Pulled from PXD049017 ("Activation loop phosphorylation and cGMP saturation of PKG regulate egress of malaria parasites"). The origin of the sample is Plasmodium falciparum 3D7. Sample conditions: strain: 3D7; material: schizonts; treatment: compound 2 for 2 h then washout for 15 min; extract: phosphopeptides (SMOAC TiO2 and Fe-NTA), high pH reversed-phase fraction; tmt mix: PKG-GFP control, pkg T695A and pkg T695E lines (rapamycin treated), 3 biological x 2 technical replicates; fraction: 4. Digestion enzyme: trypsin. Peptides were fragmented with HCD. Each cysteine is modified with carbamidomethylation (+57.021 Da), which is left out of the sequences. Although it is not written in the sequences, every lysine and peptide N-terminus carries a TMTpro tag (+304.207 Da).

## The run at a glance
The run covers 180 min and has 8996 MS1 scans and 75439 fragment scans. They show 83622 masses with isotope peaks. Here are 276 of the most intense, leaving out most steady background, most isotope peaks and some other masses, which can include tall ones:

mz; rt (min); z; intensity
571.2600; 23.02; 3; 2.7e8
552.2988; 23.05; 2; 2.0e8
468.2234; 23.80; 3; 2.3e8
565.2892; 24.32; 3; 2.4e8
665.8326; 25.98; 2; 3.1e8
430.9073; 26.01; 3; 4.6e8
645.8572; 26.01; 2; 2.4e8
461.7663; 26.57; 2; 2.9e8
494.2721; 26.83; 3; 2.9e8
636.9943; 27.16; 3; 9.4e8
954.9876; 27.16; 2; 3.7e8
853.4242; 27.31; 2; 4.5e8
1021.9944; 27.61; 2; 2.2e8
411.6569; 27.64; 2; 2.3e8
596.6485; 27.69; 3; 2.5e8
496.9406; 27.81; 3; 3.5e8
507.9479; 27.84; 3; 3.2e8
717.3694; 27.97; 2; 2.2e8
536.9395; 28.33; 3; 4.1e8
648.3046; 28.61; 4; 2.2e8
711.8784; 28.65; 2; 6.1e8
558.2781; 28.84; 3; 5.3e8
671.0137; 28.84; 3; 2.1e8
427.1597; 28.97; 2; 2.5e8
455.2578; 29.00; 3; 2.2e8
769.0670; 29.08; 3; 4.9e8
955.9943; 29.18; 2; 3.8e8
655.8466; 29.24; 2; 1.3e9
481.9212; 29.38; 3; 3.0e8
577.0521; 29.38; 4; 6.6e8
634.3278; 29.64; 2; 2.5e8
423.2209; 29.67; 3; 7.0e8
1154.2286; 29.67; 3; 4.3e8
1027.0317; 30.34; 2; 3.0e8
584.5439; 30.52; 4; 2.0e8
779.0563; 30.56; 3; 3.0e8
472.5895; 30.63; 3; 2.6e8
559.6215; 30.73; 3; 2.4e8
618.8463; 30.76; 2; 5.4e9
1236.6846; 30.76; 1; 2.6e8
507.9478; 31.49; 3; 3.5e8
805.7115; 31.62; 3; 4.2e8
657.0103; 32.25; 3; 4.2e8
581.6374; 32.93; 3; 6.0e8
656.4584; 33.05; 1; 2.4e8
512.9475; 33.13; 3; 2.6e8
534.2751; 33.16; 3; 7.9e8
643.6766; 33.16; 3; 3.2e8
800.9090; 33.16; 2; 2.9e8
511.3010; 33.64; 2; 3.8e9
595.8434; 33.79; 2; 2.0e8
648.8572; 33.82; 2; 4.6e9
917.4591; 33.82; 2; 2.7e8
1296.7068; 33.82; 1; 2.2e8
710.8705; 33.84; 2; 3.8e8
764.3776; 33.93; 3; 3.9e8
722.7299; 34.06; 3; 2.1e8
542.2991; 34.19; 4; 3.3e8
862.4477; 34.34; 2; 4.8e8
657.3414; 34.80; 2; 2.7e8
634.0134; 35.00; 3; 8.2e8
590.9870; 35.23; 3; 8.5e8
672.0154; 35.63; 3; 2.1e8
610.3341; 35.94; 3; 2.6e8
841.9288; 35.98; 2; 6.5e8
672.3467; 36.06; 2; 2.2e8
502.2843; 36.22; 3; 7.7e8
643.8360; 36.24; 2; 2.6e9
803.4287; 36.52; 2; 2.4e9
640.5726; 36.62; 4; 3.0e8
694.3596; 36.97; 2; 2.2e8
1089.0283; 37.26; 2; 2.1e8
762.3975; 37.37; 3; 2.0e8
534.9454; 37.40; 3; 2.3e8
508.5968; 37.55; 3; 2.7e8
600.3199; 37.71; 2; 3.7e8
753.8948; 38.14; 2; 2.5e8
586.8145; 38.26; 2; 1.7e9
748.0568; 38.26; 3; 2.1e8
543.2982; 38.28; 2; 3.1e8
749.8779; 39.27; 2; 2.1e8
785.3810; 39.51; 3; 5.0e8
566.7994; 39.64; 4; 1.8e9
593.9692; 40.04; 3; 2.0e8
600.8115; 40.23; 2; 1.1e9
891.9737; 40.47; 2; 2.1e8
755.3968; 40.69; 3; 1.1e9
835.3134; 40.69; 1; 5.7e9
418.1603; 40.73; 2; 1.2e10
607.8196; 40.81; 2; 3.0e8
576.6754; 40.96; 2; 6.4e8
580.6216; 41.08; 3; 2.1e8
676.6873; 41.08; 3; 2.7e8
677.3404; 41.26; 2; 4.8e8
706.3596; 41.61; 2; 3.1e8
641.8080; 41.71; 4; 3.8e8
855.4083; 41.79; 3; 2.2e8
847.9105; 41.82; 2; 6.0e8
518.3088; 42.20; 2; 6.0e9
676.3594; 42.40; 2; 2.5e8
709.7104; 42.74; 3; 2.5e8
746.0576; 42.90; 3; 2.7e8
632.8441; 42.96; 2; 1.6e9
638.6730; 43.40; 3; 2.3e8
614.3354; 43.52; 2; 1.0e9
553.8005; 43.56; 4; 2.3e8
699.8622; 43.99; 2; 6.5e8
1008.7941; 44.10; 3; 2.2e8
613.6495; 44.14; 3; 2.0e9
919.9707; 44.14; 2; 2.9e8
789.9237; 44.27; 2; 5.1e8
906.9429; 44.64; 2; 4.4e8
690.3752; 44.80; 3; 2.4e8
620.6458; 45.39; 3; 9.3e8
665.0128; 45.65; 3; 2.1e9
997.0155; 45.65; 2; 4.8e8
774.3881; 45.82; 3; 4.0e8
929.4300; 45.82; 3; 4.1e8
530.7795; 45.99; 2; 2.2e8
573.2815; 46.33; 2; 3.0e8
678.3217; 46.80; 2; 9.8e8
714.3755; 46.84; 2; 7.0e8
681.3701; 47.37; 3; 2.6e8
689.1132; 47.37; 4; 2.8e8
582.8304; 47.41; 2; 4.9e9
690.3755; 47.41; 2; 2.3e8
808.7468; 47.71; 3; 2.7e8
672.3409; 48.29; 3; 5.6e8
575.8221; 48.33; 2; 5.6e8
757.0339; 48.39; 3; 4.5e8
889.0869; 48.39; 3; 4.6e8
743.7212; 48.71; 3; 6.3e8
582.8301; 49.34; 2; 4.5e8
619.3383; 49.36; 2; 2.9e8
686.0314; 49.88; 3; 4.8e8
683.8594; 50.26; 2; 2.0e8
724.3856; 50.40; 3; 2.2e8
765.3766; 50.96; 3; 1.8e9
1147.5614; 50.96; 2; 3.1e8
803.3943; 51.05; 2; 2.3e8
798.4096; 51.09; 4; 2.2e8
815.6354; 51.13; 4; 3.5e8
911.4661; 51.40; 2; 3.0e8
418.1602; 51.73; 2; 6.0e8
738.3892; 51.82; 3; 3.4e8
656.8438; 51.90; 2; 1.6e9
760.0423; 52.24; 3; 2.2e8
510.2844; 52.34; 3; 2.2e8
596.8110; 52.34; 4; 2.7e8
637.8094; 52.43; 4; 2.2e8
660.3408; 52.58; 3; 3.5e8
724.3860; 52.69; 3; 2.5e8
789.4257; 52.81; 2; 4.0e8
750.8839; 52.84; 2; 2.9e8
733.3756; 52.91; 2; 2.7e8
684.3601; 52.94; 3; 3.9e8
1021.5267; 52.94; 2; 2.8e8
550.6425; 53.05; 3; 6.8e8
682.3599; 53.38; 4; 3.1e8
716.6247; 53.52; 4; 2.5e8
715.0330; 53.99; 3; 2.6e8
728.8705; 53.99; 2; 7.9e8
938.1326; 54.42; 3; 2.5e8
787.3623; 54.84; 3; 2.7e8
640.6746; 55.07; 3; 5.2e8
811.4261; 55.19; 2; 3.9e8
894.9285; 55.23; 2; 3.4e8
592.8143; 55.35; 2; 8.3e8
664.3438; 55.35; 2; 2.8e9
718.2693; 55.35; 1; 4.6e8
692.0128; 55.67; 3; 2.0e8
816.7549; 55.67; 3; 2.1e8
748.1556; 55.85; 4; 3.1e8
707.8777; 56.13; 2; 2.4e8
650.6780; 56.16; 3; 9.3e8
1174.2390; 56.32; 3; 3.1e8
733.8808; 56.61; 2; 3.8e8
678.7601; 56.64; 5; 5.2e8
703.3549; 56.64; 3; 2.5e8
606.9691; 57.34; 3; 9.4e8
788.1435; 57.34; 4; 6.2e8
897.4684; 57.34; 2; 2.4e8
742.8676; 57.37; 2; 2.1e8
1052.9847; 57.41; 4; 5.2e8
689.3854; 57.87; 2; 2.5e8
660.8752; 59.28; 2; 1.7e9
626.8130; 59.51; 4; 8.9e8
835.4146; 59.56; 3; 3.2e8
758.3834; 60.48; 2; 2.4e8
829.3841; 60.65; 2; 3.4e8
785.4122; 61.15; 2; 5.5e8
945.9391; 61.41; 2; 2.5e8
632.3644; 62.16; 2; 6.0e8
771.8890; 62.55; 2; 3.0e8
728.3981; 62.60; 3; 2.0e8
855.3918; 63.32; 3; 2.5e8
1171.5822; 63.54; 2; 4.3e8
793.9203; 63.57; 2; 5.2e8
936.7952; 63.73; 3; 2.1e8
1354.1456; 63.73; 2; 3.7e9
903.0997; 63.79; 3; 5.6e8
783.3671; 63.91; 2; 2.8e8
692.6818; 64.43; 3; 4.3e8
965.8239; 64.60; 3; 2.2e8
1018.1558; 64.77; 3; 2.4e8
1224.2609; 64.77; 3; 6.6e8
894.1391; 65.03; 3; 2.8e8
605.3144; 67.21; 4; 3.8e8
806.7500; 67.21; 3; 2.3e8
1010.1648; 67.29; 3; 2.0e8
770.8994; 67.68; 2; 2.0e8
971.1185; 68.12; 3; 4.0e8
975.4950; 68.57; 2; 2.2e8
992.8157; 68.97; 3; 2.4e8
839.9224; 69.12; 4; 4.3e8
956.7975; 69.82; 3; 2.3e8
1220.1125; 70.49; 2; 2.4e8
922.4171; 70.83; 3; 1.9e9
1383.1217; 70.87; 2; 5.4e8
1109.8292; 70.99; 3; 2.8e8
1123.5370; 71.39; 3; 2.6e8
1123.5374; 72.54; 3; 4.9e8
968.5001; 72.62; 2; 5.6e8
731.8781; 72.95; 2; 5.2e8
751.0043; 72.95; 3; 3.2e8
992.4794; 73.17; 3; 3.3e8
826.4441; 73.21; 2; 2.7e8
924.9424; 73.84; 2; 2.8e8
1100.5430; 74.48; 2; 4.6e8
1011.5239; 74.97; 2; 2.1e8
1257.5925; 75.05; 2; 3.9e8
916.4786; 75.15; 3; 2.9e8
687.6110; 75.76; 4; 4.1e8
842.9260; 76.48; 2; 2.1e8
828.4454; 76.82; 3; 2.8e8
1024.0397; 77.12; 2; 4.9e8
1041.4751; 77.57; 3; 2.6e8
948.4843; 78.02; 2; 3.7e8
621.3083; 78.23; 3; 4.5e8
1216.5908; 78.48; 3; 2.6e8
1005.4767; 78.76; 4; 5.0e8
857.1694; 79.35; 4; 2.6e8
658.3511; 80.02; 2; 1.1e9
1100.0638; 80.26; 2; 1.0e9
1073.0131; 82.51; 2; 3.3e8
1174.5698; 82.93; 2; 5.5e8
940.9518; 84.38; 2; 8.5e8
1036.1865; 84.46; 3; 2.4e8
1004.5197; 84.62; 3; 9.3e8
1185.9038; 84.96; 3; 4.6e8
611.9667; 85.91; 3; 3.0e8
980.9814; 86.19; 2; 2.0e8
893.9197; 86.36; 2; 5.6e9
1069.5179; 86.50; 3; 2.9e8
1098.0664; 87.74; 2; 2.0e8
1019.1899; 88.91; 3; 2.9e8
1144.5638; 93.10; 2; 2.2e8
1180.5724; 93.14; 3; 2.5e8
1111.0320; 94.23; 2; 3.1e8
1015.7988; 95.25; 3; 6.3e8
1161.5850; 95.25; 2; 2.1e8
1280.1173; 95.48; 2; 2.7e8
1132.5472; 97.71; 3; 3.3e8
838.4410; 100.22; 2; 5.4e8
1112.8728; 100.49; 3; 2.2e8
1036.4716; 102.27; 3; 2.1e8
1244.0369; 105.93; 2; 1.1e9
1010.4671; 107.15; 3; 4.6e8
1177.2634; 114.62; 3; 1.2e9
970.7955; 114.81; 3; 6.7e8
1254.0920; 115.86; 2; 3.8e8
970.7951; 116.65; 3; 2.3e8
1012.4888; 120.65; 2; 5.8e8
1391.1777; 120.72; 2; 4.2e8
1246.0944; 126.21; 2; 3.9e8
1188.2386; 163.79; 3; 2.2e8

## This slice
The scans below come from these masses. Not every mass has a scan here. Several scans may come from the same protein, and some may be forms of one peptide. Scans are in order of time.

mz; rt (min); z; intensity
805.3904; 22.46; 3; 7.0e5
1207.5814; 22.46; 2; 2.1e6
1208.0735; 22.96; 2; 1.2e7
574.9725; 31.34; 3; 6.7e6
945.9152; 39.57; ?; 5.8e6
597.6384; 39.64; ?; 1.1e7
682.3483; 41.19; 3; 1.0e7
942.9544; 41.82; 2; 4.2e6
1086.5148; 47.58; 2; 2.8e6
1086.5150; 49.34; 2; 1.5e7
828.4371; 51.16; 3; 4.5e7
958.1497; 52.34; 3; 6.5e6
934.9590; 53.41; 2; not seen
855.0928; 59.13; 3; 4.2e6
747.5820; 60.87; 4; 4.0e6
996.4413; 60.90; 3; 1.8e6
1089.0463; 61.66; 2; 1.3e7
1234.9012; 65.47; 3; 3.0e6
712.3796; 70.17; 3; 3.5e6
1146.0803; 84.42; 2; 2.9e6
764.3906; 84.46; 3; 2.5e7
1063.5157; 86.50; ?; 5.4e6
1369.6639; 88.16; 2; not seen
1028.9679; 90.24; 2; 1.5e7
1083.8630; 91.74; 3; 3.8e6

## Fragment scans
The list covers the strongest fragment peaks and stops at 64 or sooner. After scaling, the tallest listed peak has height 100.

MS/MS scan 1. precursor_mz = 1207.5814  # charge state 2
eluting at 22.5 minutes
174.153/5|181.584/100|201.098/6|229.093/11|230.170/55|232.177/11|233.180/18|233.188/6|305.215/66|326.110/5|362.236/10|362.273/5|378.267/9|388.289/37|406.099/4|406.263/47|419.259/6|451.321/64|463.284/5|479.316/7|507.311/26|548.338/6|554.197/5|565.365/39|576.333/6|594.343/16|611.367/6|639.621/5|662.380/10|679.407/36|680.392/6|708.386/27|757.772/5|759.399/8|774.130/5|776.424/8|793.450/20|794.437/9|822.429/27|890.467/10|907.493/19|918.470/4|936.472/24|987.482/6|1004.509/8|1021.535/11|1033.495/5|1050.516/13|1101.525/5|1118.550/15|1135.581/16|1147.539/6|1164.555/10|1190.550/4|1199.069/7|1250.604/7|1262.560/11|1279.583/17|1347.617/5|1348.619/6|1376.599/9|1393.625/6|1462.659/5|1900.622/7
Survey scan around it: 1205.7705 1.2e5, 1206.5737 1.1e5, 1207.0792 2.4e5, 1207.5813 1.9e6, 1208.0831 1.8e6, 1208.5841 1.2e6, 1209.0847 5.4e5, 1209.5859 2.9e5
Best hit: TTSNNNNNDNNNNNNK 0.99
Protein: Helicase SKI2W, putative (PF3D7_0909900, Q8I353)
Peak annotations: 305.215 [whole tag], 451.321 [y1], 406.263 [b1], 565.365 [y2], 679.407 [y3], 822.429 [b5], 708.386 [b4], 507.311 [b2], 936.472 [b6], 793.450 [y4], 907.493 [y5], 1279.583 [b9], 594.343 [b3], 1135.581 [y7], 1118.550 [y7-NH3], 1050.516 [b7], 1262.560 [b9-NH3], 1021.535 [y6], 229.093 [internal-NN], 890.467 [y5-NH3], 1164.555 [b8], 662.380 [y3-NH3], 794.437 [a5], 378.267 [a1], 1376.599 [b10-NH3], 776.424 [y4-NH3], 1004.509 [y6-NH3], 1199.069 [parent-NH3++], 479.316 [a2], 1250.604 [y8], 1393.625 [b10], 576.333 [b3-H2O], 680.392 [a4], 1348.619 [y9-NH3 isotope], 548.338 [y2-NH3], 1147.539 [b8-NH3], 201.098 [internal-NN-CO], 1033.495 [b7-NH3], 1347.617 [y9-NH3], 918.470 [b6-H2O]

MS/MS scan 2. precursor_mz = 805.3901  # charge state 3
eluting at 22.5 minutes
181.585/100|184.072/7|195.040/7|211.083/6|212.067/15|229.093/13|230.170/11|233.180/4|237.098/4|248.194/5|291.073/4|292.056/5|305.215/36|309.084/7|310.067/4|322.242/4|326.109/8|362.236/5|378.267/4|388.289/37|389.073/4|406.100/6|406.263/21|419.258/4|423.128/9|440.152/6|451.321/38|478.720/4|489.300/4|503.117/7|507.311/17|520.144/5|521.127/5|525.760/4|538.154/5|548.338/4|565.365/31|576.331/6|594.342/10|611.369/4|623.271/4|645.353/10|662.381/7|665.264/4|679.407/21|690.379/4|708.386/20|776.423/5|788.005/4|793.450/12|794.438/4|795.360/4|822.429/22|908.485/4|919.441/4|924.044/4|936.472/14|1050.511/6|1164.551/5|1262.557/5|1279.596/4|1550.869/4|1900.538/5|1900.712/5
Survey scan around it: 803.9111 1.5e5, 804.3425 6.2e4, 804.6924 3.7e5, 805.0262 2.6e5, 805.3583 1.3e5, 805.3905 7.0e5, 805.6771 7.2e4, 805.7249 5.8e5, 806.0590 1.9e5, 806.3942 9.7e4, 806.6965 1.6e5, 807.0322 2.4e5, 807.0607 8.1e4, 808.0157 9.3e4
The same neutral mass as scan 1, in a different charge state and at about the same time. Recurring here: scan 1's b6, b7, b8, b9, y1, y2, y3 and y4.
Best hit: TTSNNNNNDNNNNNNK 0.99
Protein: Helicase SKI2W, putative (PF3D7_0909900, Q8I353)
Peak annotations: 451.321 [y1], 305.215 [whole tag], 565.365 [y2], 822.429 [b5], 406.263 [b1], 679.407 [y3], 708.386 [b4], 507.311 [b2], 936.472 [b6], 229.093 [internal-NN], 793.450 [y4], 594.342 [b3], 662.381 [y3-NH3], 576.331 [b3-H2O], 1050.511 [b7], 776.423 [y4-NH3], 1262.557 [b9-NH3], 1164.551 [b8], 378.267 [a1], 489.300 [b2-H2O], 1279.596 [b9], 794.438 [a5], 690.379 [b4-H2O], 548.338 [y2-NH3], 919.441 [b6-NH3]

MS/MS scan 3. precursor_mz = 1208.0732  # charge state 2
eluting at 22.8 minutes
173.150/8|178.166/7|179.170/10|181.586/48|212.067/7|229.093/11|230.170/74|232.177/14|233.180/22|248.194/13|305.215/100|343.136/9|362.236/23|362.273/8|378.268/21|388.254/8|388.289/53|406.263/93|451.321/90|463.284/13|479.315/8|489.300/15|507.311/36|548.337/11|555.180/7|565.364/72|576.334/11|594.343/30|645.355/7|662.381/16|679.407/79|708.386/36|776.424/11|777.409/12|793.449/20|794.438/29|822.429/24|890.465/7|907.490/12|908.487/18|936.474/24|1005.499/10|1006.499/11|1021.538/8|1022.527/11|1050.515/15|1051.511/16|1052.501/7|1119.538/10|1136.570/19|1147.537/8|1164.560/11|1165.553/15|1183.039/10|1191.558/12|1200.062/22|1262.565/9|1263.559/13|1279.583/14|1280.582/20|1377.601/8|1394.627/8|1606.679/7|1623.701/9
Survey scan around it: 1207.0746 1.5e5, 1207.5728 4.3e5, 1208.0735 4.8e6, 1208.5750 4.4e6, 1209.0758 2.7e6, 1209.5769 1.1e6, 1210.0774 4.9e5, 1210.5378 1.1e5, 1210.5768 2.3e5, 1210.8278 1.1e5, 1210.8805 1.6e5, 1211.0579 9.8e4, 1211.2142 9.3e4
Best hit: TTSNNNNNDN[Deamidated]NNNNNK 0.50; TTSNNNNNDNNNN[Deamidated]NNK 0.20; TTSNNNNNDNN[Deamidated]NNNNK 0.20; TTSNNNNNDNNN[Deamidated]NNNK 0.10
Localization is not certain.
Protein: Helicase SKI2W, putative (PF3D7_0909900, Q8I353)
Peak annotations (first sequence): 305.215 [whole tag], 406.263 [b1], 451.321 [y1], 679.407 [y3], 565.364 [y2], 507.311 [b2], 708.386 [b4], 594.343 [b3], 794.438 [a5], 822.429 [b5], 936.474 [b6], 378.268 [a1], 1280.582 [b9 isotope], 793.449 [y4], 1136.570 [y7], 1051.511 [b7 isotope], 662.381 [y3-NH3], 1050.515 [b7], 489.300 [b2-H2O], 1165.553 [b8 isotope], 1279.583 [b9], 1263.559 [b9-NH3 isotope], 907.490 [y5], 229.093 [internal-NN], 576.334 [b3-H2O], 1022.527 [a7], 1164.560 [b8], 776.424 [y4-NH3], 548.337 [y2-NH3], 1119.538 [y7-NH3], 1262.565 [b9-NH3], 343.136 [internal-NNN], 479.315 [a2], 1147.537 [b8-NH3], 1021.538 [y6], 890.465 [y5-NH3]

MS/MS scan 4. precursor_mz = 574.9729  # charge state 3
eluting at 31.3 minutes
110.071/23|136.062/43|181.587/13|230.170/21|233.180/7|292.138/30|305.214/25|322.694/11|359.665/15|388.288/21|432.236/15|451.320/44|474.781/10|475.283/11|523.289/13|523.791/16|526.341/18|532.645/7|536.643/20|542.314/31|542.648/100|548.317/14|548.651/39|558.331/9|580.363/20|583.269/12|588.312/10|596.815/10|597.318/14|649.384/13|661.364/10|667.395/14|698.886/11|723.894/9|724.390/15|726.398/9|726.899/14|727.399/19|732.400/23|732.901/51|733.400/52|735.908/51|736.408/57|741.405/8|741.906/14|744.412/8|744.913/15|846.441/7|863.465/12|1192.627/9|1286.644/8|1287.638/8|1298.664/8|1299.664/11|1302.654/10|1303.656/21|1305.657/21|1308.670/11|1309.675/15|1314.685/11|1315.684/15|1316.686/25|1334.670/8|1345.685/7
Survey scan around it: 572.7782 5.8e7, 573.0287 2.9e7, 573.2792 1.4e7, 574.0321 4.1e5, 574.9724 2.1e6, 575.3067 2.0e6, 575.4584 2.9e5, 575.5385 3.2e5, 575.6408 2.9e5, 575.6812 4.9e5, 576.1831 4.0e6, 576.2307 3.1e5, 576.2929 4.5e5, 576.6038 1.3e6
Best hit: RNSSNLS[Phospho]EK 0.98
Protein: Uncharacterized protein (PF3D7_1239800, Q8I525)
Peak annotations: 451.320 [y1], 542.314 [parent-H3PO4+++], 305.214 [whole tag], 732.400 [b4-NH3], 580.363 [y2], 523.791 [b7-H3PO4++ isotope], 432.236 [b5++], 649.384 [y3-H3PO4], 523.289 [b7-H3PO4++], 863.465 [b5], 322.694 [b3-H2O++], 558.331 [b2-NH3], 846.441 [b5-NH3]

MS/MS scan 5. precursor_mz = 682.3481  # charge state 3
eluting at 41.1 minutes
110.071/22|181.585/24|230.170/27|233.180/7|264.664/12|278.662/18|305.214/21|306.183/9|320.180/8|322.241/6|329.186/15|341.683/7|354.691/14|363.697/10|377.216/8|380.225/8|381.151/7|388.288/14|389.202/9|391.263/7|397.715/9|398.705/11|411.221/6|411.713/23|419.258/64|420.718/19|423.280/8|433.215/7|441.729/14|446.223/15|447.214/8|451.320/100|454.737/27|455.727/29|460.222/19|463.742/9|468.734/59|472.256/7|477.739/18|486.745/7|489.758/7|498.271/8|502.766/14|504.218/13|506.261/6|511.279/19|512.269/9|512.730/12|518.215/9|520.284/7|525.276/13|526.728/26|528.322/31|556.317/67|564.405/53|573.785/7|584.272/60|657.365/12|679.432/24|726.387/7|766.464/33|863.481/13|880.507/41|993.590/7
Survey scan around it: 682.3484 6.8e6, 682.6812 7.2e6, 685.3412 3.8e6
Best hit: NHTS[Phospho]NNINSDIK 0.98
Protein: Uncharacterized protein (PF3D7_1239800, Q8I525)
Peak annotations: 451.320 [y1], 556.317 [b2], 419.258 [b1], 564.405 [y2], 880.507 [y5], 766.464 [y4], 528.322 [a2], 526.728 [b6++], 679.432 [y3], 110.071 [immonium H], 305.214 [whole tag], 420.718 [b5-H3PO4++], 278.662 [b2++], 477.739 [b6-H3PO4++], 329.186 [b3++], 863.481 [y5-NH3], 657.365 [b3], 363.697 [b4-H3PO4++], 518.215 [b6-NH3++], 320.180 [b3-H2O++], 726.387 [b4-H3PO4], 391.263 [a1], 993.590 [y6]

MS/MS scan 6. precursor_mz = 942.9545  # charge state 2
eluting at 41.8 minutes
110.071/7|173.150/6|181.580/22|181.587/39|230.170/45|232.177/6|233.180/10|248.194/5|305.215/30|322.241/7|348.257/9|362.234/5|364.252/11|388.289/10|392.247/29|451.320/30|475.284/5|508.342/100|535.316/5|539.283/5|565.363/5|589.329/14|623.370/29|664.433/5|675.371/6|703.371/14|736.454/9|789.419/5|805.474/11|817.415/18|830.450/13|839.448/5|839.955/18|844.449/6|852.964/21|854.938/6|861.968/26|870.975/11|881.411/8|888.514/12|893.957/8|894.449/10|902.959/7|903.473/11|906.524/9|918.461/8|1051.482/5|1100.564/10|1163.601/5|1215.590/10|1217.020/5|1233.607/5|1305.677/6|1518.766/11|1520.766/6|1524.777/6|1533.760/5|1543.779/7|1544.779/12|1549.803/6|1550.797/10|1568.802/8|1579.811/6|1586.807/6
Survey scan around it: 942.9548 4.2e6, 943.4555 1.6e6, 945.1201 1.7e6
Best hit: SM[Oxidation]NNNTS[Phospho]IDGK 0.90; SM[Oxidation]NNNT[Phospho]SIDGK 0.05
Localization is not certain.
Protein: Uncharacterized protein (PF3D7_1239800, Q8I525)
Peak annotations (first sequence): 508.342 [y2], 305.215 [whole tag], 451.320 [y1], 392.247 [b1], 623.370 [y3], 817.415 [b5-CH4SO], 703.371 [b4-CH4SO], 589.329 [b3-CH4SO], 805.474 [y5-H3PO4], 364.252 [a1], 736.454 [y4], 906.524 [y6-H3PO4], 918.461 [b6-CH4SO], 881.411 [b5], 1051.482 [b7-H3PO4], 539.283 [b2], 475.284 [b2-CH4SO]

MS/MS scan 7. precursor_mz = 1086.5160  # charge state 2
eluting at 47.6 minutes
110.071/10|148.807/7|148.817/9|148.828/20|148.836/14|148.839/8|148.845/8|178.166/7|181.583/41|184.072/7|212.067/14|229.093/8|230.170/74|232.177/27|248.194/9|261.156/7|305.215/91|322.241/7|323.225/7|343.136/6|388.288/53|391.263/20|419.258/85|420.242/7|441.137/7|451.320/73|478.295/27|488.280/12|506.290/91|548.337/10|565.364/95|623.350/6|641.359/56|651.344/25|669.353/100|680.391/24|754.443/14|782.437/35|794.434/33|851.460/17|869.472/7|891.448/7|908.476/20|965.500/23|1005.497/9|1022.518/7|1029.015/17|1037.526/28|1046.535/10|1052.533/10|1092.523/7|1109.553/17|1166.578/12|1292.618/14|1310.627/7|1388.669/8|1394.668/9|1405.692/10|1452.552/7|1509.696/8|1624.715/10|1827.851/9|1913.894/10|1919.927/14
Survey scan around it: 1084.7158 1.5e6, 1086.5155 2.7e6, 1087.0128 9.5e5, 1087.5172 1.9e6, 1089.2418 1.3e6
Best hit: NSYIS[Phospho]NSNNNDNK 0.85; NSYISNS[Phospho]NNNDNK 0.15
Localization is not certain.
Protein: Uncharacterized protein (PF3D7_1239800, Q8I525)
Peak annotations (first sequence): 669.353 [b3], 565.364 [y2], 506.290 [b2], 305.215 [whole tag], 419.258 [b1], 451.320 [y1], 641.359 [a3], 782.437 [b4], 794.434 [y4], 1037.526 [parent-H3PO4++], 478.295 [a2], 651.344 [b3-H2O], 680.391 [y3], 965.500 [b6-H3PO4], 908.476 [y5], 391.263 [a1], 1109.553 [y7], 851.460 [b5-H3PO4], 1292.618 [y9-H3PO4], 754.443 [a4], 488.280 [b2-H2O], 1166.578 [b8-H3PO4], 548.337 [y2-NH3], 1405.692 [y10-H3PO4], 1052.533 [b7-H3PO4], 1005.497 [y6-NH3], 1394.668 [b10-H3PO4], 229.093 [internal-NN], 1509.696 [b11-H3PO4], 1022.518 [y6], 1092.523 [y7-NH3], 891.448 [y5-NH3], 343.136 [internal-NNN]

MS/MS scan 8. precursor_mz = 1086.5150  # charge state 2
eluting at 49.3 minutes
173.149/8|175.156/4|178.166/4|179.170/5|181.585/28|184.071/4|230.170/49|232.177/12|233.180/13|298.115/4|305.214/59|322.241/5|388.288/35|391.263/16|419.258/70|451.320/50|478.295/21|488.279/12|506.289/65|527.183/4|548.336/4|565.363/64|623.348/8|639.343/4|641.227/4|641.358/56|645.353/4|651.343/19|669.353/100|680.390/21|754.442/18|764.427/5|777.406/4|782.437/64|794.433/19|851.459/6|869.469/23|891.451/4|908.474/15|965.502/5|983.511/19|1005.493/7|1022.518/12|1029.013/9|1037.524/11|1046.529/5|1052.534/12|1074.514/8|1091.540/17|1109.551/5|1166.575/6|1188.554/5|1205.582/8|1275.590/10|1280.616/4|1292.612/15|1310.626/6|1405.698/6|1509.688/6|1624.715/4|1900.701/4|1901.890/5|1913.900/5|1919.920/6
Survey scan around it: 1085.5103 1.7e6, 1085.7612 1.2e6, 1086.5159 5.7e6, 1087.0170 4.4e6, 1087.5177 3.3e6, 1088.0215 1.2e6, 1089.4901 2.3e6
Same precursor as scan 7, but 2 min later. A modification may sit on another residue here, which would move the fragments between the two sites. The peaks in common include scan 7's b3, b4, y1, y2, y3, y4, y5 and y6.
Best hit: NSYISNS[Phospho]NNNDNK 0.99
Protein: Uncharacterized protein (PF3D7_1239800, Q8I525)
Peak annotations: 669.353 [b3], 419.258 [b1], 506.289 [b2], 565.363 [y2], 782.437 [b4], 305.214 [whole tag], 641.358 [a3], 451.320 [y1], 869.469 [b5], 680.390 [y3], 478.295 [a2], 651.343 [b3-H2O], 983.511 [b6], 794.433 [y4], 754.442 [a4], 1091.540 [y7-H3PO4], 391.263 [a1], 1292.612 [y9-H3PO4], 908.474 [y5], 488.279 [b2-H2O], 1022.518 [y6], 1052.534 [b7-H3PO4], 1037.524 [parent-H3PO4++], 1205.582 [y8-H3PO4], 1005.493 [y6-NH3], 1509.688 [b11-H3PO4], 851.459 [b5-H2O], 1405.698 [y10-H3PO4], 1166.575 [b8-H3PO4], 764.427 [b4-H2O], 965.502 [b6-H2O], 891.451 [y5-NH3], 548.336 [y2-NH3], 777.406 [y4-NH3], 1280.616 [b9-H3PO4]

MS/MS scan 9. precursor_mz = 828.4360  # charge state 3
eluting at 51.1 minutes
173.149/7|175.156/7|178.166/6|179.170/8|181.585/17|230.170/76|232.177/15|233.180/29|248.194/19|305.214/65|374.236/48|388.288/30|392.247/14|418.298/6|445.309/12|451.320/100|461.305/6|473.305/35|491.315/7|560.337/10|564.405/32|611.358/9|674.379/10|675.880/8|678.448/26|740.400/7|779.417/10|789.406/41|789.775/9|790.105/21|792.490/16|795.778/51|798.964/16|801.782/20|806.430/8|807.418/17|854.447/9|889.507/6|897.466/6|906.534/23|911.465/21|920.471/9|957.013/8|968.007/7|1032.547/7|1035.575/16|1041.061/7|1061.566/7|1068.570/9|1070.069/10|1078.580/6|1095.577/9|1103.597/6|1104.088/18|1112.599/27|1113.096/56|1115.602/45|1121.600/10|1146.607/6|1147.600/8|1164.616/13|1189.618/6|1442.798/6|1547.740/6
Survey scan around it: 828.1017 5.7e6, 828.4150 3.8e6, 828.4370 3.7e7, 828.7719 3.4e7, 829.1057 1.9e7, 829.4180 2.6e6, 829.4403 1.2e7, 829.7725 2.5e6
Best hit: SVS[Phospho]NDKEENNNLK 0.75; S[Phospho]VSNDKEENNNLK 0.20
Localization is not certain.
Protein: Helicase SKI2W, putative (PF3D7_0909900, Q8I353)
Peak annotations (first sequence): 451.320 [y1], 305.214 [whole tag], 795.778 [parent-H3PO4+++], 789.406 [b5-H3PO4], 473.305 [b2-H2O], 564.405 [y2], 678.448 [y3], 906.534 [y5], 911.465 [b11-H3PO4++], 792.490 [y4], 798.964 [y8++], 1035.575 [y6], 392.247 [b1], 1164.616 [y7], 674.379 [b4-H3PO4], 560.337 [b3-H3PO4], 854.447 [b10-H3PO4++], 611.358 [b6-H3PO4++], 675.880 [b7-H3PO4++], 1147.600 [y7-NH3], 740.400 [b8-H3PO4++], 491.315 [b2], 968.007 [b12-H3PO4++], 889.507 [y5-NH3], 1146.607 [y7-H2O]

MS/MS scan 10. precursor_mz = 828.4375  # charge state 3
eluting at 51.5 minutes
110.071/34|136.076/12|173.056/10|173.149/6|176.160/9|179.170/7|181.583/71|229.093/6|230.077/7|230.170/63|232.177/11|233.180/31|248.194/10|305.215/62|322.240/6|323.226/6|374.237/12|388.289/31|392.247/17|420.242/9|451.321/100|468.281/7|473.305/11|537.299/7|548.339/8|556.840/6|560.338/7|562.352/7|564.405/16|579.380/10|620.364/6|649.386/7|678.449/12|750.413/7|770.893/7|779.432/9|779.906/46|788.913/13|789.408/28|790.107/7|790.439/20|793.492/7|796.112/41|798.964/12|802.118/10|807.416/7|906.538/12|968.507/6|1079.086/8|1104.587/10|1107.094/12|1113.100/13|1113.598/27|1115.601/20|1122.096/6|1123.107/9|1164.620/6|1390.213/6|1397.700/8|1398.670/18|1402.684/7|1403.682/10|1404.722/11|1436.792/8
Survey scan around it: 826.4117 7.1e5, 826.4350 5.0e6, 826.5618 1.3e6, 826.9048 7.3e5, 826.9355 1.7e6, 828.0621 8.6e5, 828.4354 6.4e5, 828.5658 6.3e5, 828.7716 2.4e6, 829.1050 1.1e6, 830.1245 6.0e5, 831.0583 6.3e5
Best hit: SVS[Phospho]NDKEENNNLK 0.95
Protein: Helicase SKI2W, putative (PF3D7_0909900, Q8I353)
Peak annotations: 451.321 [y1], 305.215 [whole tag], 789.408 [b5-H3PO4], 392.247 [b1], 564.405 [y2], 678.449 [y3], 798.964 [y8++], 906.538 [y5], 473.305 [b2-H2O], 560.338 [b3-H3PO4], 1164.620 [y7]

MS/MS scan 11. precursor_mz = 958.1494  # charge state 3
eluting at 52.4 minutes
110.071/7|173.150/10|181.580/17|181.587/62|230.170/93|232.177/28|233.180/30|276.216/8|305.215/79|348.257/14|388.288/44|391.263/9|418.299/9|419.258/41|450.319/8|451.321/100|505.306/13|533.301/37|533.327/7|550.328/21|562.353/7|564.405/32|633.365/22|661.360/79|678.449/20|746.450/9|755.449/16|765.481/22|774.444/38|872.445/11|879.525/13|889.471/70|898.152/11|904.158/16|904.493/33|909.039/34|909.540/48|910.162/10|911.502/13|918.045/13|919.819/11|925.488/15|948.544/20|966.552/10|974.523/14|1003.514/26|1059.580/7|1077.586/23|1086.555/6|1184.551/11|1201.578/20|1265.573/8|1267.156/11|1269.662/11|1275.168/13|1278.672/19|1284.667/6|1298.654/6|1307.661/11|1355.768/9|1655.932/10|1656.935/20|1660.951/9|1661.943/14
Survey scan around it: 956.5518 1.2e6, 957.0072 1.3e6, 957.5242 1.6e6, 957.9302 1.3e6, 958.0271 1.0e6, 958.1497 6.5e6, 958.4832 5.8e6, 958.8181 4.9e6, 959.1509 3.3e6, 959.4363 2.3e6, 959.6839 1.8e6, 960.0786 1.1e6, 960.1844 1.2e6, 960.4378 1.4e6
Best hit: NNQIDNM[Oxidation]DKES[Phospho]NSNLK 0.99
Protein: Uncharacterized protein (PF3D7_1239800, Q8I525)
Peak annotations: 451.321 [y1], 305.215 [whole tag], 661.360 [b3], 889.471 [b5], 419.258 [b1], 774.444 [b4], 533.301 [b2], 564.405 [y2], 1003.514 [b6], 1077.586 [y7-H3PO4], 633.365 [a3], 765.481 [y4], 678.449 [y3], 948.544 [y6-H3PO4], 1201.578 [b8-CH4SO], 755.449 [y8-H3PO4++], 925.488 [parent-H3PO4+++], 505.306 [a2], 879.525 [y5], 872.445 [b5-NH3], 746.450 [a4], 391.263 [a1], 1265.573 [b8], 562.353 [internal-KE], 1086.555 [b7-CH4SO]

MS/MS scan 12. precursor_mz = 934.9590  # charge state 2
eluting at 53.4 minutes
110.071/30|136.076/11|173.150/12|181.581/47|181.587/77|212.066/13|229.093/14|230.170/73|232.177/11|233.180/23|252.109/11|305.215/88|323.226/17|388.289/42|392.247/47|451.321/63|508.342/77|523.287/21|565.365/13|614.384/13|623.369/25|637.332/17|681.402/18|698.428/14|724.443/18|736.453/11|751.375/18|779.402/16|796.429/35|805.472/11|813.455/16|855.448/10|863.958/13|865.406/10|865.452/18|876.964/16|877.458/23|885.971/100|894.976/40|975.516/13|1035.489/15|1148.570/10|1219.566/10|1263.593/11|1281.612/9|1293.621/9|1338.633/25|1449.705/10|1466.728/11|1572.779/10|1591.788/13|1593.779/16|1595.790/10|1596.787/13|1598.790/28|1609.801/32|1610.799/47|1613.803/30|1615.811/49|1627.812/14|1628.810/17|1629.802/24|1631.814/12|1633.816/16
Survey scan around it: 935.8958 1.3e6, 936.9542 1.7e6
Compared with scan 6, this peptide measures about 15.99 Da lighter. Recurring here: that scan's b1, y1, y2, y3 and y4. Shifted by that mass: that scan's b2 to 523.287.
Best hit: SMNNNTS[Phospho]IDGK 0.85; SMNNNT[Phospho]SIDGK 0.15
Localization is not certain.
Protein: Uncharacterized protein (PF3D7_1239800, Q8I525)
Peak annotations (first sequence): 885.971 [parent-H3PO4++], 305.215 [whole tag], 508.342 [y2], 451.321 [y1], 392.247 [b1], 623.369 [y3], 523.287 [b2], 751.375 [b4], 637.332 [b3], 1035.489 [b7-H3PO4], 805.472 [y5-H3PO4], 1263.593 [b9-H3PO4], 736.453 [y4], 1148.570 [b8-H3PO4]

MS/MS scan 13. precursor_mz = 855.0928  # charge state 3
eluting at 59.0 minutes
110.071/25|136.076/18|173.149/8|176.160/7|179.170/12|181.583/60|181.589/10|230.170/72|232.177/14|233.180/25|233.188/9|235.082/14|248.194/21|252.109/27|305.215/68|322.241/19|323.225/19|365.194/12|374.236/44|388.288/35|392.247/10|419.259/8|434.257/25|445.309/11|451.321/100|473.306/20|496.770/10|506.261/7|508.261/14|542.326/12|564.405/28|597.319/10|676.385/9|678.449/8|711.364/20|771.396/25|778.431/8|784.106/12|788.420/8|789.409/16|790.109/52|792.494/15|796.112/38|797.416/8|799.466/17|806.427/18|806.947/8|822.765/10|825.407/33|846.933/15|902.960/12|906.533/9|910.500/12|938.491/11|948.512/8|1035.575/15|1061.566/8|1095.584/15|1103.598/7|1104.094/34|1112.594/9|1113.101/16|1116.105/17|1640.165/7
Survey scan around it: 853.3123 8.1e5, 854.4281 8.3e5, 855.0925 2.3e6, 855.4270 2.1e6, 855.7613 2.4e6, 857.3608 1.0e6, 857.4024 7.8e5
Against scan 10, the neutral mass is about 79.97 Da heavier. Shared peaks include that scan's y1, y2, y3 and y5.
Best hit: S[Phospho]VS[Phospho]NDKEENNNLK 0.99
Protein: Helicase SKI2W, putative (PF3D7_0909900, Q8I353)
Peak annotations: 451.321 [y1], 305.215 [whole tag], 564.405 [y2], 473.306 [b2-H3PO4], 792.494 [y4], 1035.575 [y6], 906.533 [y5], 678.449 [y3]

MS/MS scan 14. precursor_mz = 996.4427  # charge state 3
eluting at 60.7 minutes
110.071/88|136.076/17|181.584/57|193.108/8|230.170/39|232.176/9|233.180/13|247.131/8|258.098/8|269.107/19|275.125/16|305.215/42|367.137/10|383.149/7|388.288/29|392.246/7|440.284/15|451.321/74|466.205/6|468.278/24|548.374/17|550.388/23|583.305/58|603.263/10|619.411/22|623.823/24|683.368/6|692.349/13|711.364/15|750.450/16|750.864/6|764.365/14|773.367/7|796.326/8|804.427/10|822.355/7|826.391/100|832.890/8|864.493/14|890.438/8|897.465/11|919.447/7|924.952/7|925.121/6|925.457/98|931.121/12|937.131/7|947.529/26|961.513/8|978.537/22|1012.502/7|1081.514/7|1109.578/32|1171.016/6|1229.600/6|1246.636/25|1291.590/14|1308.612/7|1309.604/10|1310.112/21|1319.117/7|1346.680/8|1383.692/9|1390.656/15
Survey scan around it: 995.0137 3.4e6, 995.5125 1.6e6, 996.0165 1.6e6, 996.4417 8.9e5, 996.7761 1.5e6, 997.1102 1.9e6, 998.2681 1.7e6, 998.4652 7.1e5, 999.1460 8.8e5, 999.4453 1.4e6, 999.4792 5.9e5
Best hit: YDQDVSS[Phospho]NNVHHMNNMS[Phospho]VK 0.90; YDQDVS[Phospho]SNNVHHMNNMS[Phospho]VK 0.05
Localization is not certain.
Protein: Uncharacterized protein (PF3D7_1239800, Q8I525)
Peak annotations (first sequence): 826.391 [b4], 925.457 [b5], 110.071 [immonium H], 451.321 [y1], 583.305 [b2], 305.215 [whole tag], 1109.578 [y7-H3PO4], 1246.636 [y8-H3PO4], 468.278 [b1], 623.823 [y8-H3PO4++], 550.388 [y2], 978.537 [y6-H3PO4], 619.411 [y3-H3PO4], 269.107 [internal-HM], 136.076 [immonium Y], 750.450 [y4-H3PO4], 275.125 [internal-HH], 440.284 [a1], 711.364 [b3], 864.493 [y5-H3PO4], 692.349 [y9-H3PO4++], 897.465 [a5], 1309.604 [b9-H3PO4], 1383.692 [y9-H3PO4], 247.131 [internal-HH-CO], 1081.514 [b7-H3PO4], 773.367 [b11-H3PO4++], 383.149 [internal-HMN], 822.355 [b11++], 683.368 [a3]

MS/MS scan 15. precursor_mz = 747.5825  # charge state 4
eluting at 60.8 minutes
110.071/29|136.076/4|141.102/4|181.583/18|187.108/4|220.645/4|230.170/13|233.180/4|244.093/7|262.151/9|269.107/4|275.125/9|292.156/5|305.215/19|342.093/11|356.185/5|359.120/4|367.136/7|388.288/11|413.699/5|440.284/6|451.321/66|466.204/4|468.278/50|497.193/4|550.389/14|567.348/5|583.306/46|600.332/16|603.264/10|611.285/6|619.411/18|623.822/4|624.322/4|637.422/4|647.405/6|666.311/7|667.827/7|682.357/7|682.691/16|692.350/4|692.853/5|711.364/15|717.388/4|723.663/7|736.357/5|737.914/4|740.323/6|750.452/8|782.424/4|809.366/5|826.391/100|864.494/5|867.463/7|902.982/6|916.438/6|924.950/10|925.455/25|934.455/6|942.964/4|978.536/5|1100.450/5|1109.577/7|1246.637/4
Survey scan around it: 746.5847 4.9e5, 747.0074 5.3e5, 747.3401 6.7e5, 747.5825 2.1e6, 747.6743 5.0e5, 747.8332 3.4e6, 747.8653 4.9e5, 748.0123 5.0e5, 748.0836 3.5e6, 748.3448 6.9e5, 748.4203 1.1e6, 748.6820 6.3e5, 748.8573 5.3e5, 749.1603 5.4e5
Same neutral mass as scan 14, at another charge and at about the same time. Shared peaks include scan 14's b1, b2, b3, b4, b5, y1 and y2.
Best hit: YDQDVSS[Phospho]NNVHHMNNMS[Phospho]VK 0.50; YDQDVS[Phospho]SNNVHHMNNMS[Phospho]VK 0.50
Localization is not certain.
Protein: Uncharacterized protein (PF3D7_1239800, Q8I525)
Peak annotations (first sequence): 826.391 [b4], 451.321 [y1], 468.278 [b1], 583.306 [b2], 110.071 [immonium H], 925.455 [b5], 305.215 [whole tag], 619.411 [y3-H3PO4], 711.364 [b3], 550.389 [y2], 275.125 [internal-HH], 750.452 [y4-H3PO4], 244.093 [internal-DQ], 1109.577 [y7-H3PO4], 440.284 [a1], 692.853 [y9-H3PO4++ isotope], 978.536 [y6-H3PO4], 864.494 [y5-H3PO4], 809.366 [b4-NH3], 136.076 [immonium Y], 624.322 [y8-H3PO4++ isotope], 269.107 [internal-HM], 717.388 [y3], 359.120 [internal-DQD], 187.108 [internal-VS], 497.193 [internal-HMNN], 692.350 [y9-H3PO4++], 623.822 [y8-H3PO4++], 1246.637 [y8-H3PO4]

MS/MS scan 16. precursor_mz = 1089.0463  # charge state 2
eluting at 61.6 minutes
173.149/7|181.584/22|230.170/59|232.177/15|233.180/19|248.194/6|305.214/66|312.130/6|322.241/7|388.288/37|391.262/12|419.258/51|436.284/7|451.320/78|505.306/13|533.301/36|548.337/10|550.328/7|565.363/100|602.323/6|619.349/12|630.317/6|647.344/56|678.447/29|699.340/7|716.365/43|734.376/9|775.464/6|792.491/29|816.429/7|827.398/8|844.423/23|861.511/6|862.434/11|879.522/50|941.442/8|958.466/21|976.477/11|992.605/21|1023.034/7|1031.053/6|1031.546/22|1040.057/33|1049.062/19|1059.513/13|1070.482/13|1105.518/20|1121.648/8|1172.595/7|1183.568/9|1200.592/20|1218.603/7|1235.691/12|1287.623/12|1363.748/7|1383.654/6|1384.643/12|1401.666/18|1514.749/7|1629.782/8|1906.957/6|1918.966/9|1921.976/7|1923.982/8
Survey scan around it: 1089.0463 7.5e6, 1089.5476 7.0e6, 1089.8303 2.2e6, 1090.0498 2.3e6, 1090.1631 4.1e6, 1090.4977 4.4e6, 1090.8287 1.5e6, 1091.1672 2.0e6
Best hit: NNNS[Phospho]QNELSNINK 0.98
Protein: Uncharacterized protein (PF3D7_1239800, Q8I525)
Peak annotations: 565.363 [y2], 451.320 [y1], 305.214 [whole tag], 647.344 [b3], 419.258 [b1], 879.522 [y5], 716.365 [b4-H3PO4], 533.301 [b2], 1040.057 [parent-H3PO4++], 792.491 [y4], 678.447 [y3], 844.423 [b5-H3PO4], 992.605 [y6], 958.466 [b6-H3PO4], 1200.592 [b8-H3PO4], 1401.666 [b10-H3PO4], 505.306 [a2], 619.349 [a3], 391.262 [a1], 1287.623 [b9-H3PO4], 1235.691 [y8], 548.337 [y2-NH3], 1121.648 [y7], 1514.749 [b11-H3PO4], 1363.748 [y9], 861.511 [y5-H2O], 630.317 [b3-NH3], 775.464 [y4-NH3]

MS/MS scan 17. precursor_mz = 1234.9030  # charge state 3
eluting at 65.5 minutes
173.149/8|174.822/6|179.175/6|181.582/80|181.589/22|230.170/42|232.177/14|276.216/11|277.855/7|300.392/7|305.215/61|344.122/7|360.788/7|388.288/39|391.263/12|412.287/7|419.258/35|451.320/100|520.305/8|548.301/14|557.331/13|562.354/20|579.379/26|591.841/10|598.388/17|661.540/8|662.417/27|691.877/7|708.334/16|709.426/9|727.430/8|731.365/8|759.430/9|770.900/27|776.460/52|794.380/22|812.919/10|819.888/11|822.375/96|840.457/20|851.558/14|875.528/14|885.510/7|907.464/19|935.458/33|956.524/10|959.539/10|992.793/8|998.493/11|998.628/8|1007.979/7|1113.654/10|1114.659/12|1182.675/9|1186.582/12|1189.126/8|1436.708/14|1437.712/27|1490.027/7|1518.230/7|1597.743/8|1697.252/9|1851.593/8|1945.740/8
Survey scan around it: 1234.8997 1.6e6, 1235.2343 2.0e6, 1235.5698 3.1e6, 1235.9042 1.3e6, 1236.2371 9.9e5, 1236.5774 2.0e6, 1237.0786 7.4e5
Best hit: NKFDS[Phospho]ENDM[Oxidation]EQNYTNDNVNM[Oxidation]QK 0.90
Protein: Uncharacterized protein (PF3D7_1239800, Q8I525)
Peak annotations: 451.320 [y1], 305.215 [whole tag], 776.460 [y4-CH4SO], 419.258 [b1], 662.417 [y3-CH4SO], 770.900 [b8-H3PO4++], 579.379 [y2], 562.354 [y2-NH3], 840.457 [y4], 875.528 [y5-CH4SO], 851.558 [b2], 557.331 [b4++], 1114.659 [b4 isotope], 391.263 [a1], 819.888 [b8++], 591.841 [b5-H3PO4++], 1113.654 [b4], 1182.675 [b5-H3PO4], 998.628 [b3], 344.122 [internal-NDN]

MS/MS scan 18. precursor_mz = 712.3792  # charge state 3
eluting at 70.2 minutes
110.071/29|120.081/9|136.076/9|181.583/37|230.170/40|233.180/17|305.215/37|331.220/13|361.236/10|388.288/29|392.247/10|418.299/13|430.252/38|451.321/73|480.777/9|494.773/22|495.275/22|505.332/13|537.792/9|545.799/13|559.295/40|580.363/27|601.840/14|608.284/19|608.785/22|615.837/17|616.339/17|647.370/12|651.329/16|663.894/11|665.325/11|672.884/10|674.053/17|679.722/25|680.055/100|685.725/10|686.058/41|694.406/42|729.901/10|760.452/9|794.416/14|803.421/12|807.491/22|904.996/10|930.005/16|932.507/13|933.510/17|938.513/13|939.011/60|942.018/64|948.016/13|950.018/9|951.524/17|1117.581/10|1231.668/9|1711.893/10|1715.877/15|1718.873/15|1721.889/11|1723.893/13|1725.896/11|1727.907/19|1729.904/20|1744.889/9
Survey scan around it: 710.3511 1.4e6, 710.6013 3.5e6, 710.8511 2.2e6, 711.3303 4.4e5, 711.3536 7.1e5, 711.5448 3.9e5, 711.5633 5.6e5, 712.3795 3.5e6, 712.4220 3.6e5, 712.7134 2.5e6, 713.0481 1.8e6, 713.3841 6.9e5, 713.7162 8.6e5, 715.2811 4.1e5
Best hit: SLRES[Phospho]EELLNEK 0.99
Protein: Uncharacterized protein (PF3D7_1239800, Q8I525)
Peak annotations: 451.321 [y1], 694.406 [y3], 559.295 [b7-H3PO4++], 430.252 [b5-H3PO4++], 305.215 [whole tag], 580.363 [y2], 679.722 [parent-H3PO4+++], 495.275 [b6-H3PO4++ isotope], 807.491 [y4], 494.773 [b6-H3PO4++], 608.785 [b7++ isotope], 608.284 [b7++], 616.339 [b8-H3PO4++ isotope], 615.837 [b8-H3PO4++], 331.220 [b3++], 505.332 [b2], 392.247 [b1], 1117.581 [b7-H3PO4]

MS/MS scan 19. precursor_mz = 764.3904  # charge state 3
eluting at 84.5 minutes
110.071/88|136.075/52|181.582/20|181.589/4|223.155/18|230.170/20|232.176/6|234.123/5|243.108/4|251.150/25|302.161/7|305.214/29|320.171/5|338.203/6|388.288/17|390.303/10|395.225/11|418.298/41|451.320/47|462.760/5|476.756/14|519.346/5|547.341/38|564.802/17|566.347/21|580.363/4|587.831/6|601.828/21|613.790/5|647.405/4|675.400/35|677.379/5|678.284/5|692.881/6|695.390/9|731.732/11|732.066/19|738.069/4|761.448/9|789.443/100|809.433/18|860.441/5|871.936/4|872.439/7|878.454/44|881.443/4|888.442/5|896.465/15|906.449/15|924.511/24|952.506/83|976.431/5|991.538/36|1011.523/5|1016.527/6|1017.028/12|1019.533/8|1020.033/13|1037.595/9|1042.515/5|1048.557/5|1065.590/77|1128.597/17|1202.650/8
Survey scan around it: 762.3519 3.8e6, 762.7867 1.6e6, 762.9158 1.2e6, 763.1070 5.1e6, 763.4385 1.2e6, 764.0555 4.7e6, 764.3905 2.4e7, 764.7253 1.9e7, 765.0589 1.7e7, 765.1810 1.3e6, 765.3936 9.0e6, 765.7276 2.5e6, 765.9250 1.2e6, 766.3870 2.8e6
Best hit: LEQNYLHIS[Phospho]NEDK 0.99
Protein: Uncharacterized protein (PF3D7_1239800, Q8I525)
Peak annotations: 789.443 [b4], 110.071 [immonium H], 952.506 [b5], 1065.590 [b6], 136.075 [immonium Y], 451.320 [y1], 878.454 [y5-H3PO4], 418.298 [b1], 547.341 [b2], 991.538 [y6-H3PO4], 675.400 [b3], 305.214 [whole tag], 251.150 [internal-LH], 924.511 [a5], 601.828 [b7++], 566.347 [y2], 732.066 [parent-H3PO4+++ isotope], 223.155 [internal-LH-CO], 809.433 [y4], 564.802 [y7-H3PO4++], 1128.597 [y7-H3PO4], 731.732 [parent-H3PO4+++], 390.303 [a1], 761.448 [a4], 1037.595 [a6], 695.390 [y3], 1202.650 [b7], 872.439 [b12-H3PO4++ isotope], 692.881 [b9-H3PO4++], 519.346 [a2], 677.379 [y3-H2O], 888.442 [y12-H3PO4++], 613.790 [y7++], 1048.557 [b6-NH3], 976.431 [y5], 647.405 [a3], 243.108 [internal-QN], 871.936 [b12-H3PO4++]

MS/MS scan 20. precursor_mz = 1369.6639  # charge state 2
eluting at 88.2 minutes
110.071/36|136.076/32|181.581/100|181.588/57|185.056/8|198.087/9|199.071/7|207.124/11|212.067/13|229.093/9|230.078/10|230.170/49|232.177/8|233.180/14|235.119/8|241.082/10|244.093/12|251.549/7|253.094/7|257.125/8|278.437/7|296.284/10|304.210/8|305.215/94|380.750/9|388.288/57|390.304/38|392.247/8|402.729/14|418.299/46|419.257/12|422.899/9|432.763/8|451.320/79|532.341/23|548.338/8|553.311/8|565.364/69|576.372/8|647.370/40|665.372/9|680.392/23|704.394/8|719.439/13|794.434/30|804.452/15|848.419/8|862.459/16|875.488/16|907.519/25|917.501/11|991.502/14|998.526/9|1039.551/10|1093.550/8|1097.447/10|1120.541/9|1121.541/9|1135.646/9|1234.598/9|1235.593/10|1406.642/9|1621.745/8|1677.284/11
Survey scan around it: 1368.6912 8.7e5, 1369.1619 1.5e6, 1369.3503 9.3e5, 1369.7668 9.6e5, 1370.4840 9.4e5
Best hit: LNDTNEENS[Phospho]TTNILNDNK as its M+1 isotope 0.45; LNDTNEENST[Phospho]TNILNDNK as its M+1 isotope 0.30; LNDTNEENSTT[Phospho]NILNDNK as its M+1 isotope 0.20
Localization is not certain.
Protein: Uncharacterized protein (PF3D7_1239800, Q8I525)
Peak annotations (first sequence): 305.215 [whole tag], 451.320 [y1], 565.364 [y2], 418.299 [b1], 647.370 [b3], 390.304 [a1], 794.434 [y4], 907.519 [y5], 680.392 [y3], 532.341 [b2], 862.459 [b5], 991.502 [b6], 1235.593 [b8 isotope], 1121.541 [b7 isotope], 1120.541 [b7], 1234.598 [b8], 548.338 [y2-NH3]

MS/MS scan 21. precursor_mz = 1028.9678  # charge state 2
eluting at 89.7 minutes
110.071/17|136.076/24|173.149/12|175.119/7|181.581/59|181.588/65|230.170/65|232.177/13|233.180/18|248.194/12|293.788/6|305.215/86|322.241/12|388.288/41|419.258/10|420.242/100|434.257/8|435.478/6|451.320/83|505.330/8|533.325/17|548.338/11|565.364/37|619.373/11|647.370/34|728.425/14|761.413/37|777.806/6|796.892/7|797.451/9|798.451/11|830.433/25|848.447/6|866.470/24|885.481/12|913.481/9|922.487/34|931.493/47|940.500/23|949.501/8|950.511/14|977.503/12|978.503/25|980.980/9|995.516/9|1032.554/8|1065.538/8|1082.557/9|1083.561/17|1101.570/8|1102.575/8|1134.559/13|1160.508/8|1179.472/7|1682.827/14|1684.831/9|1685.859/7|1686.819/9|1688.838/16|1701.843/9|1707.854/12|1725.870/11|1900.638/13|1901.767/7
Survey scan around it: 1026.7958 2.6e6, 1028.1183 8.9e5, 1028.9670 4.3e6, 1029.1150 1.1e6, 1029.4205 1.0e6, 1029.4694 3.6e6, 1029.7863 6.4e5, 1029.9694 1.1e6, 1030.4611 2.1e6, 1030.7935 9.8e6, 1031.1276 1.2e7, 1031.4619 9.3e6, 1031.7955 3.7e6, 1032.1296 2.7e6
Best hit: DLNNSFS[Phospho]S[Phospho]YNK 0.98
Protein: Uncharacterized protein (PF3D7_1239800, Q8I525)
Peak annotations: 420.242 [b1], 305.215 [whole tag], 451.320 [y1], 761.413 [b4], 565.364 [y2], 647.370 [b3], 830.433 [b5-H2O], 136.076 [immonium Y], 533.325 [b2], 728.425 [y3], 977.503 [b6-H2O], 619.373 [a3], 548.338 [y2-NH3], 995.516 [b6], 797.451 [y4-H3PO4], 505.330 [a2], 848.447 [b5]

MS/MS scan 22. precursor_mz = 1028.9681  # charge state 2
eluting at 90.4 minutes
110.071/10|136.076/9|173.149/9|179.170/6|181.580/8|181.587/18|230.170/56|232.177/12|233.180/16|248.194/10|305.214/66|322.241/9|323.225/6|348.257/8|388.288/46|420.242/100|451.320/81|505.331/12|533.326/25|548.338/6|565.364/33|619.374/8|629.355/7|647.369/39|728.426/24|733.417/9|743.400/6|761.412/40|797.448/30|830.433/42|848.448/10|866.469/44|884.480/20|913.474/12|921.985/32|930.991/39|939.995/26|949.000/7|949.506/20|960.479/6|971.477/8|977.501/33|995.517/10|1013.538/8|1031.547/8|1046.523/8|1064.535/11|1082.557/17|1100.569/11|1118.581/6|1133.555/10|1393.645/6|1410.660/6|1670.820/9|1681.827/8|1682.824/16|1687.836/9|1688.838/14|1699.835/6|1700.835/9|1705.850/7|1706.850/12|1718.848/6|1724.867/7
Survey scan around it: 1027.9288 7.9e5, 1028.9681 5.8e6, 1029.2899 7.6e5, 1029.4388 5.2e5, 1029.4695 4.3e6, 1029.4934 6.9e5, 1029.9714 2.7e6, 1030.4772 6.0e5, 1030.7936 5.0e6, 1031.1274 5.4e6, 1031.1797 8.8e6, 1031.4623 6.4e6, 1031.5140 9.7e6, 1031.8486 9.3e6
The same precursor as scan 21. A modification may sit on another residue here, which would move the fragments between the two sites. Recurring here: that scan's b1, b2, b3, b4, y1, y2 and y3.
Best hit: DLNNS[Phospho]FSS[Phospho]YNK 0.90; DLNNSFS[Phospho]S[Phospho]YNK 0.05
Localization is not certain.
Protein: Uncharacterized protein (PF3D7_1239800, Q8I525)
Peak annotations (first sequence): 420.242 [b1], 451.320 [y1], 305.214 [whole tag], 830.433 [b5-H3PO4], 761.412 [b4], 647.369 [b3], 977.501 [b6-H3PO4], 565.364 [y2], 797.448 [y4-H3PO4], 533.326 [b2], 728.426 [y3], 884.480 [y5-H3PO4], 505.331 [a2], 1064.535 [b7-H3PO4], 733.417 [a4], 136.076 [immonium Y], 1031.547 [y6-H3PO4], 619.374 [a3], 629.355 [b3-H2O], 548.338 [y2-NH3], 743.400 [b4-H2O]

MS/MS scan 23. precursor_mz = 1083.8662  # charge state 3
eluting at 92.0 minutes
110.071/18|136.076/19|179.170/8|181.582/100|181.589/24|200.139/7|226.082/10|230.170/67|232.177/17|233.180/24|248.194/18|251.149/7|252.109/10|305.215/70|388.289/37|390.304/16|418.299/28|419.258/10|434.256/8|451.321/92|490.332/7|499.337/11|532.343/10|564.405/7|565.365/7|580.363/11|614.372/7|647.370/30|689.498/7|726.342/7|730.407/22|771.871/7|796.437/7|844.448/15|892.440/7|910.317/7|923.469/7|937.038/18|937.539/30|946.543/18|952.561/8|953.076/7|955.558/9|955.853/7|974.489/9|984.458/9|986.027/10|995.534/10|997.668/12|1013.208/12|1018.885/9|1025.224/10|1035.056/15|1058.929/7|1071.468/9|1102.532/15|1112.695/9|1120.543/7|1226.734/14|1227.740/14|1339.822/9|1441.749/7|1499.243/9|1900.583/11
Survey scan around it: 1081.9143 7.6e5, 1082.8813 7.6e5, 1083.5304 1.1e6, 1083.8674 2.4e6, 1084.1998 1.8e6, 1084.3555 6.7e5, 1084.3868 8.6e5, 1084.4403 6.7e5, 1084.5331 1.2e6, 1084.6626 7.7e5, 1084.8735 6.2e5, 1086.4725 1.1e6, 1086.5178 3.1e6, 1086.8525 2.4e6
Best hit: LNDT[Phospho]NEENS[Phospho]TTNILNDNKK 0.50; LNDT[Phospho]NEENST[Phospho]TNILNDNKK 0.25; LNDT[Phospho]NEENSTT[Phospho]NILNDNKK 0.20
Localization is not certain.
Protein: Uncharacterized protein (PF3D7_1239800, Q8I525)
Peak annotations (first sequence): 451.321 [y1], 305.215 [whole tag], 647.370 [b3], 418.299 [b1], 730.407 [b4-H3PO4], 390.304 [a1], 1102.532 [b7-H3PO4], 844.448 [b5-H3PO4], 1227.740 [y5 isotope], 1226.734 [y5], 997.668 [y3], 499.337 [y3++], 532.343 [b2], 1112.695 [y4], 1339.822 [y6], 1071.468 [b6]

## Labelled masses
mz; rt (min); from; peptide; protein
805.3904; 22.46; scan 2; TTSNNNNNDNNNNNNK; Helicase SKI2W, putative (Q8I353)
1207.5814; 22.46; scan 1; TTSNNNNNDNNNNNNK; Helicase SKI2W, putative (Q8I353)
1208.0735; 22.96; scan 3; TTSNNNNNDN[Deamidated]NNNNNK (site uncertain); Helicase SKI2W, putative (Q8I353)
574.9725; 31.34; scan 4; RNSSNLS[Phospho]EK; Uncharacterized protein (Q8I525)
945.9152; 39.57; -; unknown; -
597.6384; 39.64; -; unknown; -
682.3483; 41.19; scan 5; NHTS[Phospho]NNINSDIK; Uncharacterized protein (Q8I525)
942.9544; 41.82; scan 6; SM[Oxidation]NNNTS[Phospho]IDGK (site uncertain); Uncharacterized protein (Q8I525)
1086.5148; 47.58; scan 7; NSYIS[Phospho]NSNNNDNK (site uncertain); Uncharacterized protein (Q8I525)
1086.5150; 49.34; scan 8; NSYISNS[Phospho]NNNDNK; Uncharacterized protein (Q8I525)
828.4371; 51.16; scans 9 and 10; SVS[Phospho]NDKEENNNLK; Helicase SKI2W, putative (Q8I353)
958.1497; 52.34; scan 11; NNQIDNM[Oxidation]DKES[Phospho]NSNLK; Uncharacterized protein (Q8I525)
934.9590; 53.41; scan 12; SMNNNTS[Phospho]IDGK (site uncertain); Uncharacterized protein (Q8I525)
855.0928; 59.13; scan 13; S[Phospho]VS[Phospho]NDKEENNNLK; Helicase SKI2W, putative (Q8I353)
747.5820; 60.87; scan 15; YDQDVSS[Phospho]NNVHHMNNMS[Phospho]VK (site uncertain); Uncharacterized protein (Q8I525)
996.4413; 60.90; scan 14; YDQDVSS[Phospho]NNVHHMNNMS[Phospho]VK (site uncertain); Uncharacterized protein (Q8I525)
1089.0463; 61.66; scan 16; NNNS[Phospho]QNELSNINK; Uncharacterized protein (Q8I525)
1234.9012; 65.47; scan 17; NKFDS[Phospho]ENDM[Oxidation]EQNYTNDNVNM[Oxidation]QK; Uncharacterized protein (Q8I525)
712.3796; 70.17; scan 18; SLRES[Phospho]EELLNEK; Uncharacterized protein (Q8I525)
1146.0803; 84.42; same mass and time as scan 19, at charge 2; LEQNYLHIS[Phospho]NEDK; Uncharacterized protein (Q8I525)
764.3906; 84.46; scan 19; LEQNYLHIS[Phospho]NEDK; Uncharacterized protein (Q8I525)
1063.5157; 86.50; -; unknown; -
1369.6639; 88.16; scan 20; LNDTNEENS[Phospho]TTNILNDNK as its M+1 isotope (site uncertain); Uncharacterized protein (Q8I525)
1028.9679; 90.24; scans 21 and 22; DLNNSFS[Phospho]S[Phospho]YNK; Uncharacterized protein (Q8I525)
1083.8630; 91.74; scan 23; LNDT[Phospho]NEENS[Phospho]TTNILNDNKK (site uncertain); Uncharacterized protein (Q8I525)

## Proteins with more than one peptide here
- Scans 1, 2, 3, 9, 10 and 13: 2 peptides of Helicase SKI2W, putative (PF3D7_0909900, Q8I353). These scans cover residues 32-44 and 987-1002 of its 1373 residues.
- Scans 4, 5, 6, 7, 8, 11, 12, 14, 15, 16, 17, 18, 19, 20, 21, 22 and 23: 13 peptides of Uncharacterized protein (PF3D7_1239800, Q8I525). These scans cover residues 906-916, 2724-2742, 3115-3130, 3223-3241, 3331-3343, 3487-3508, 3671-3683, 3749-3759, 4142-4153, 4291-4302 and 4478-4499 of its 5767 residues.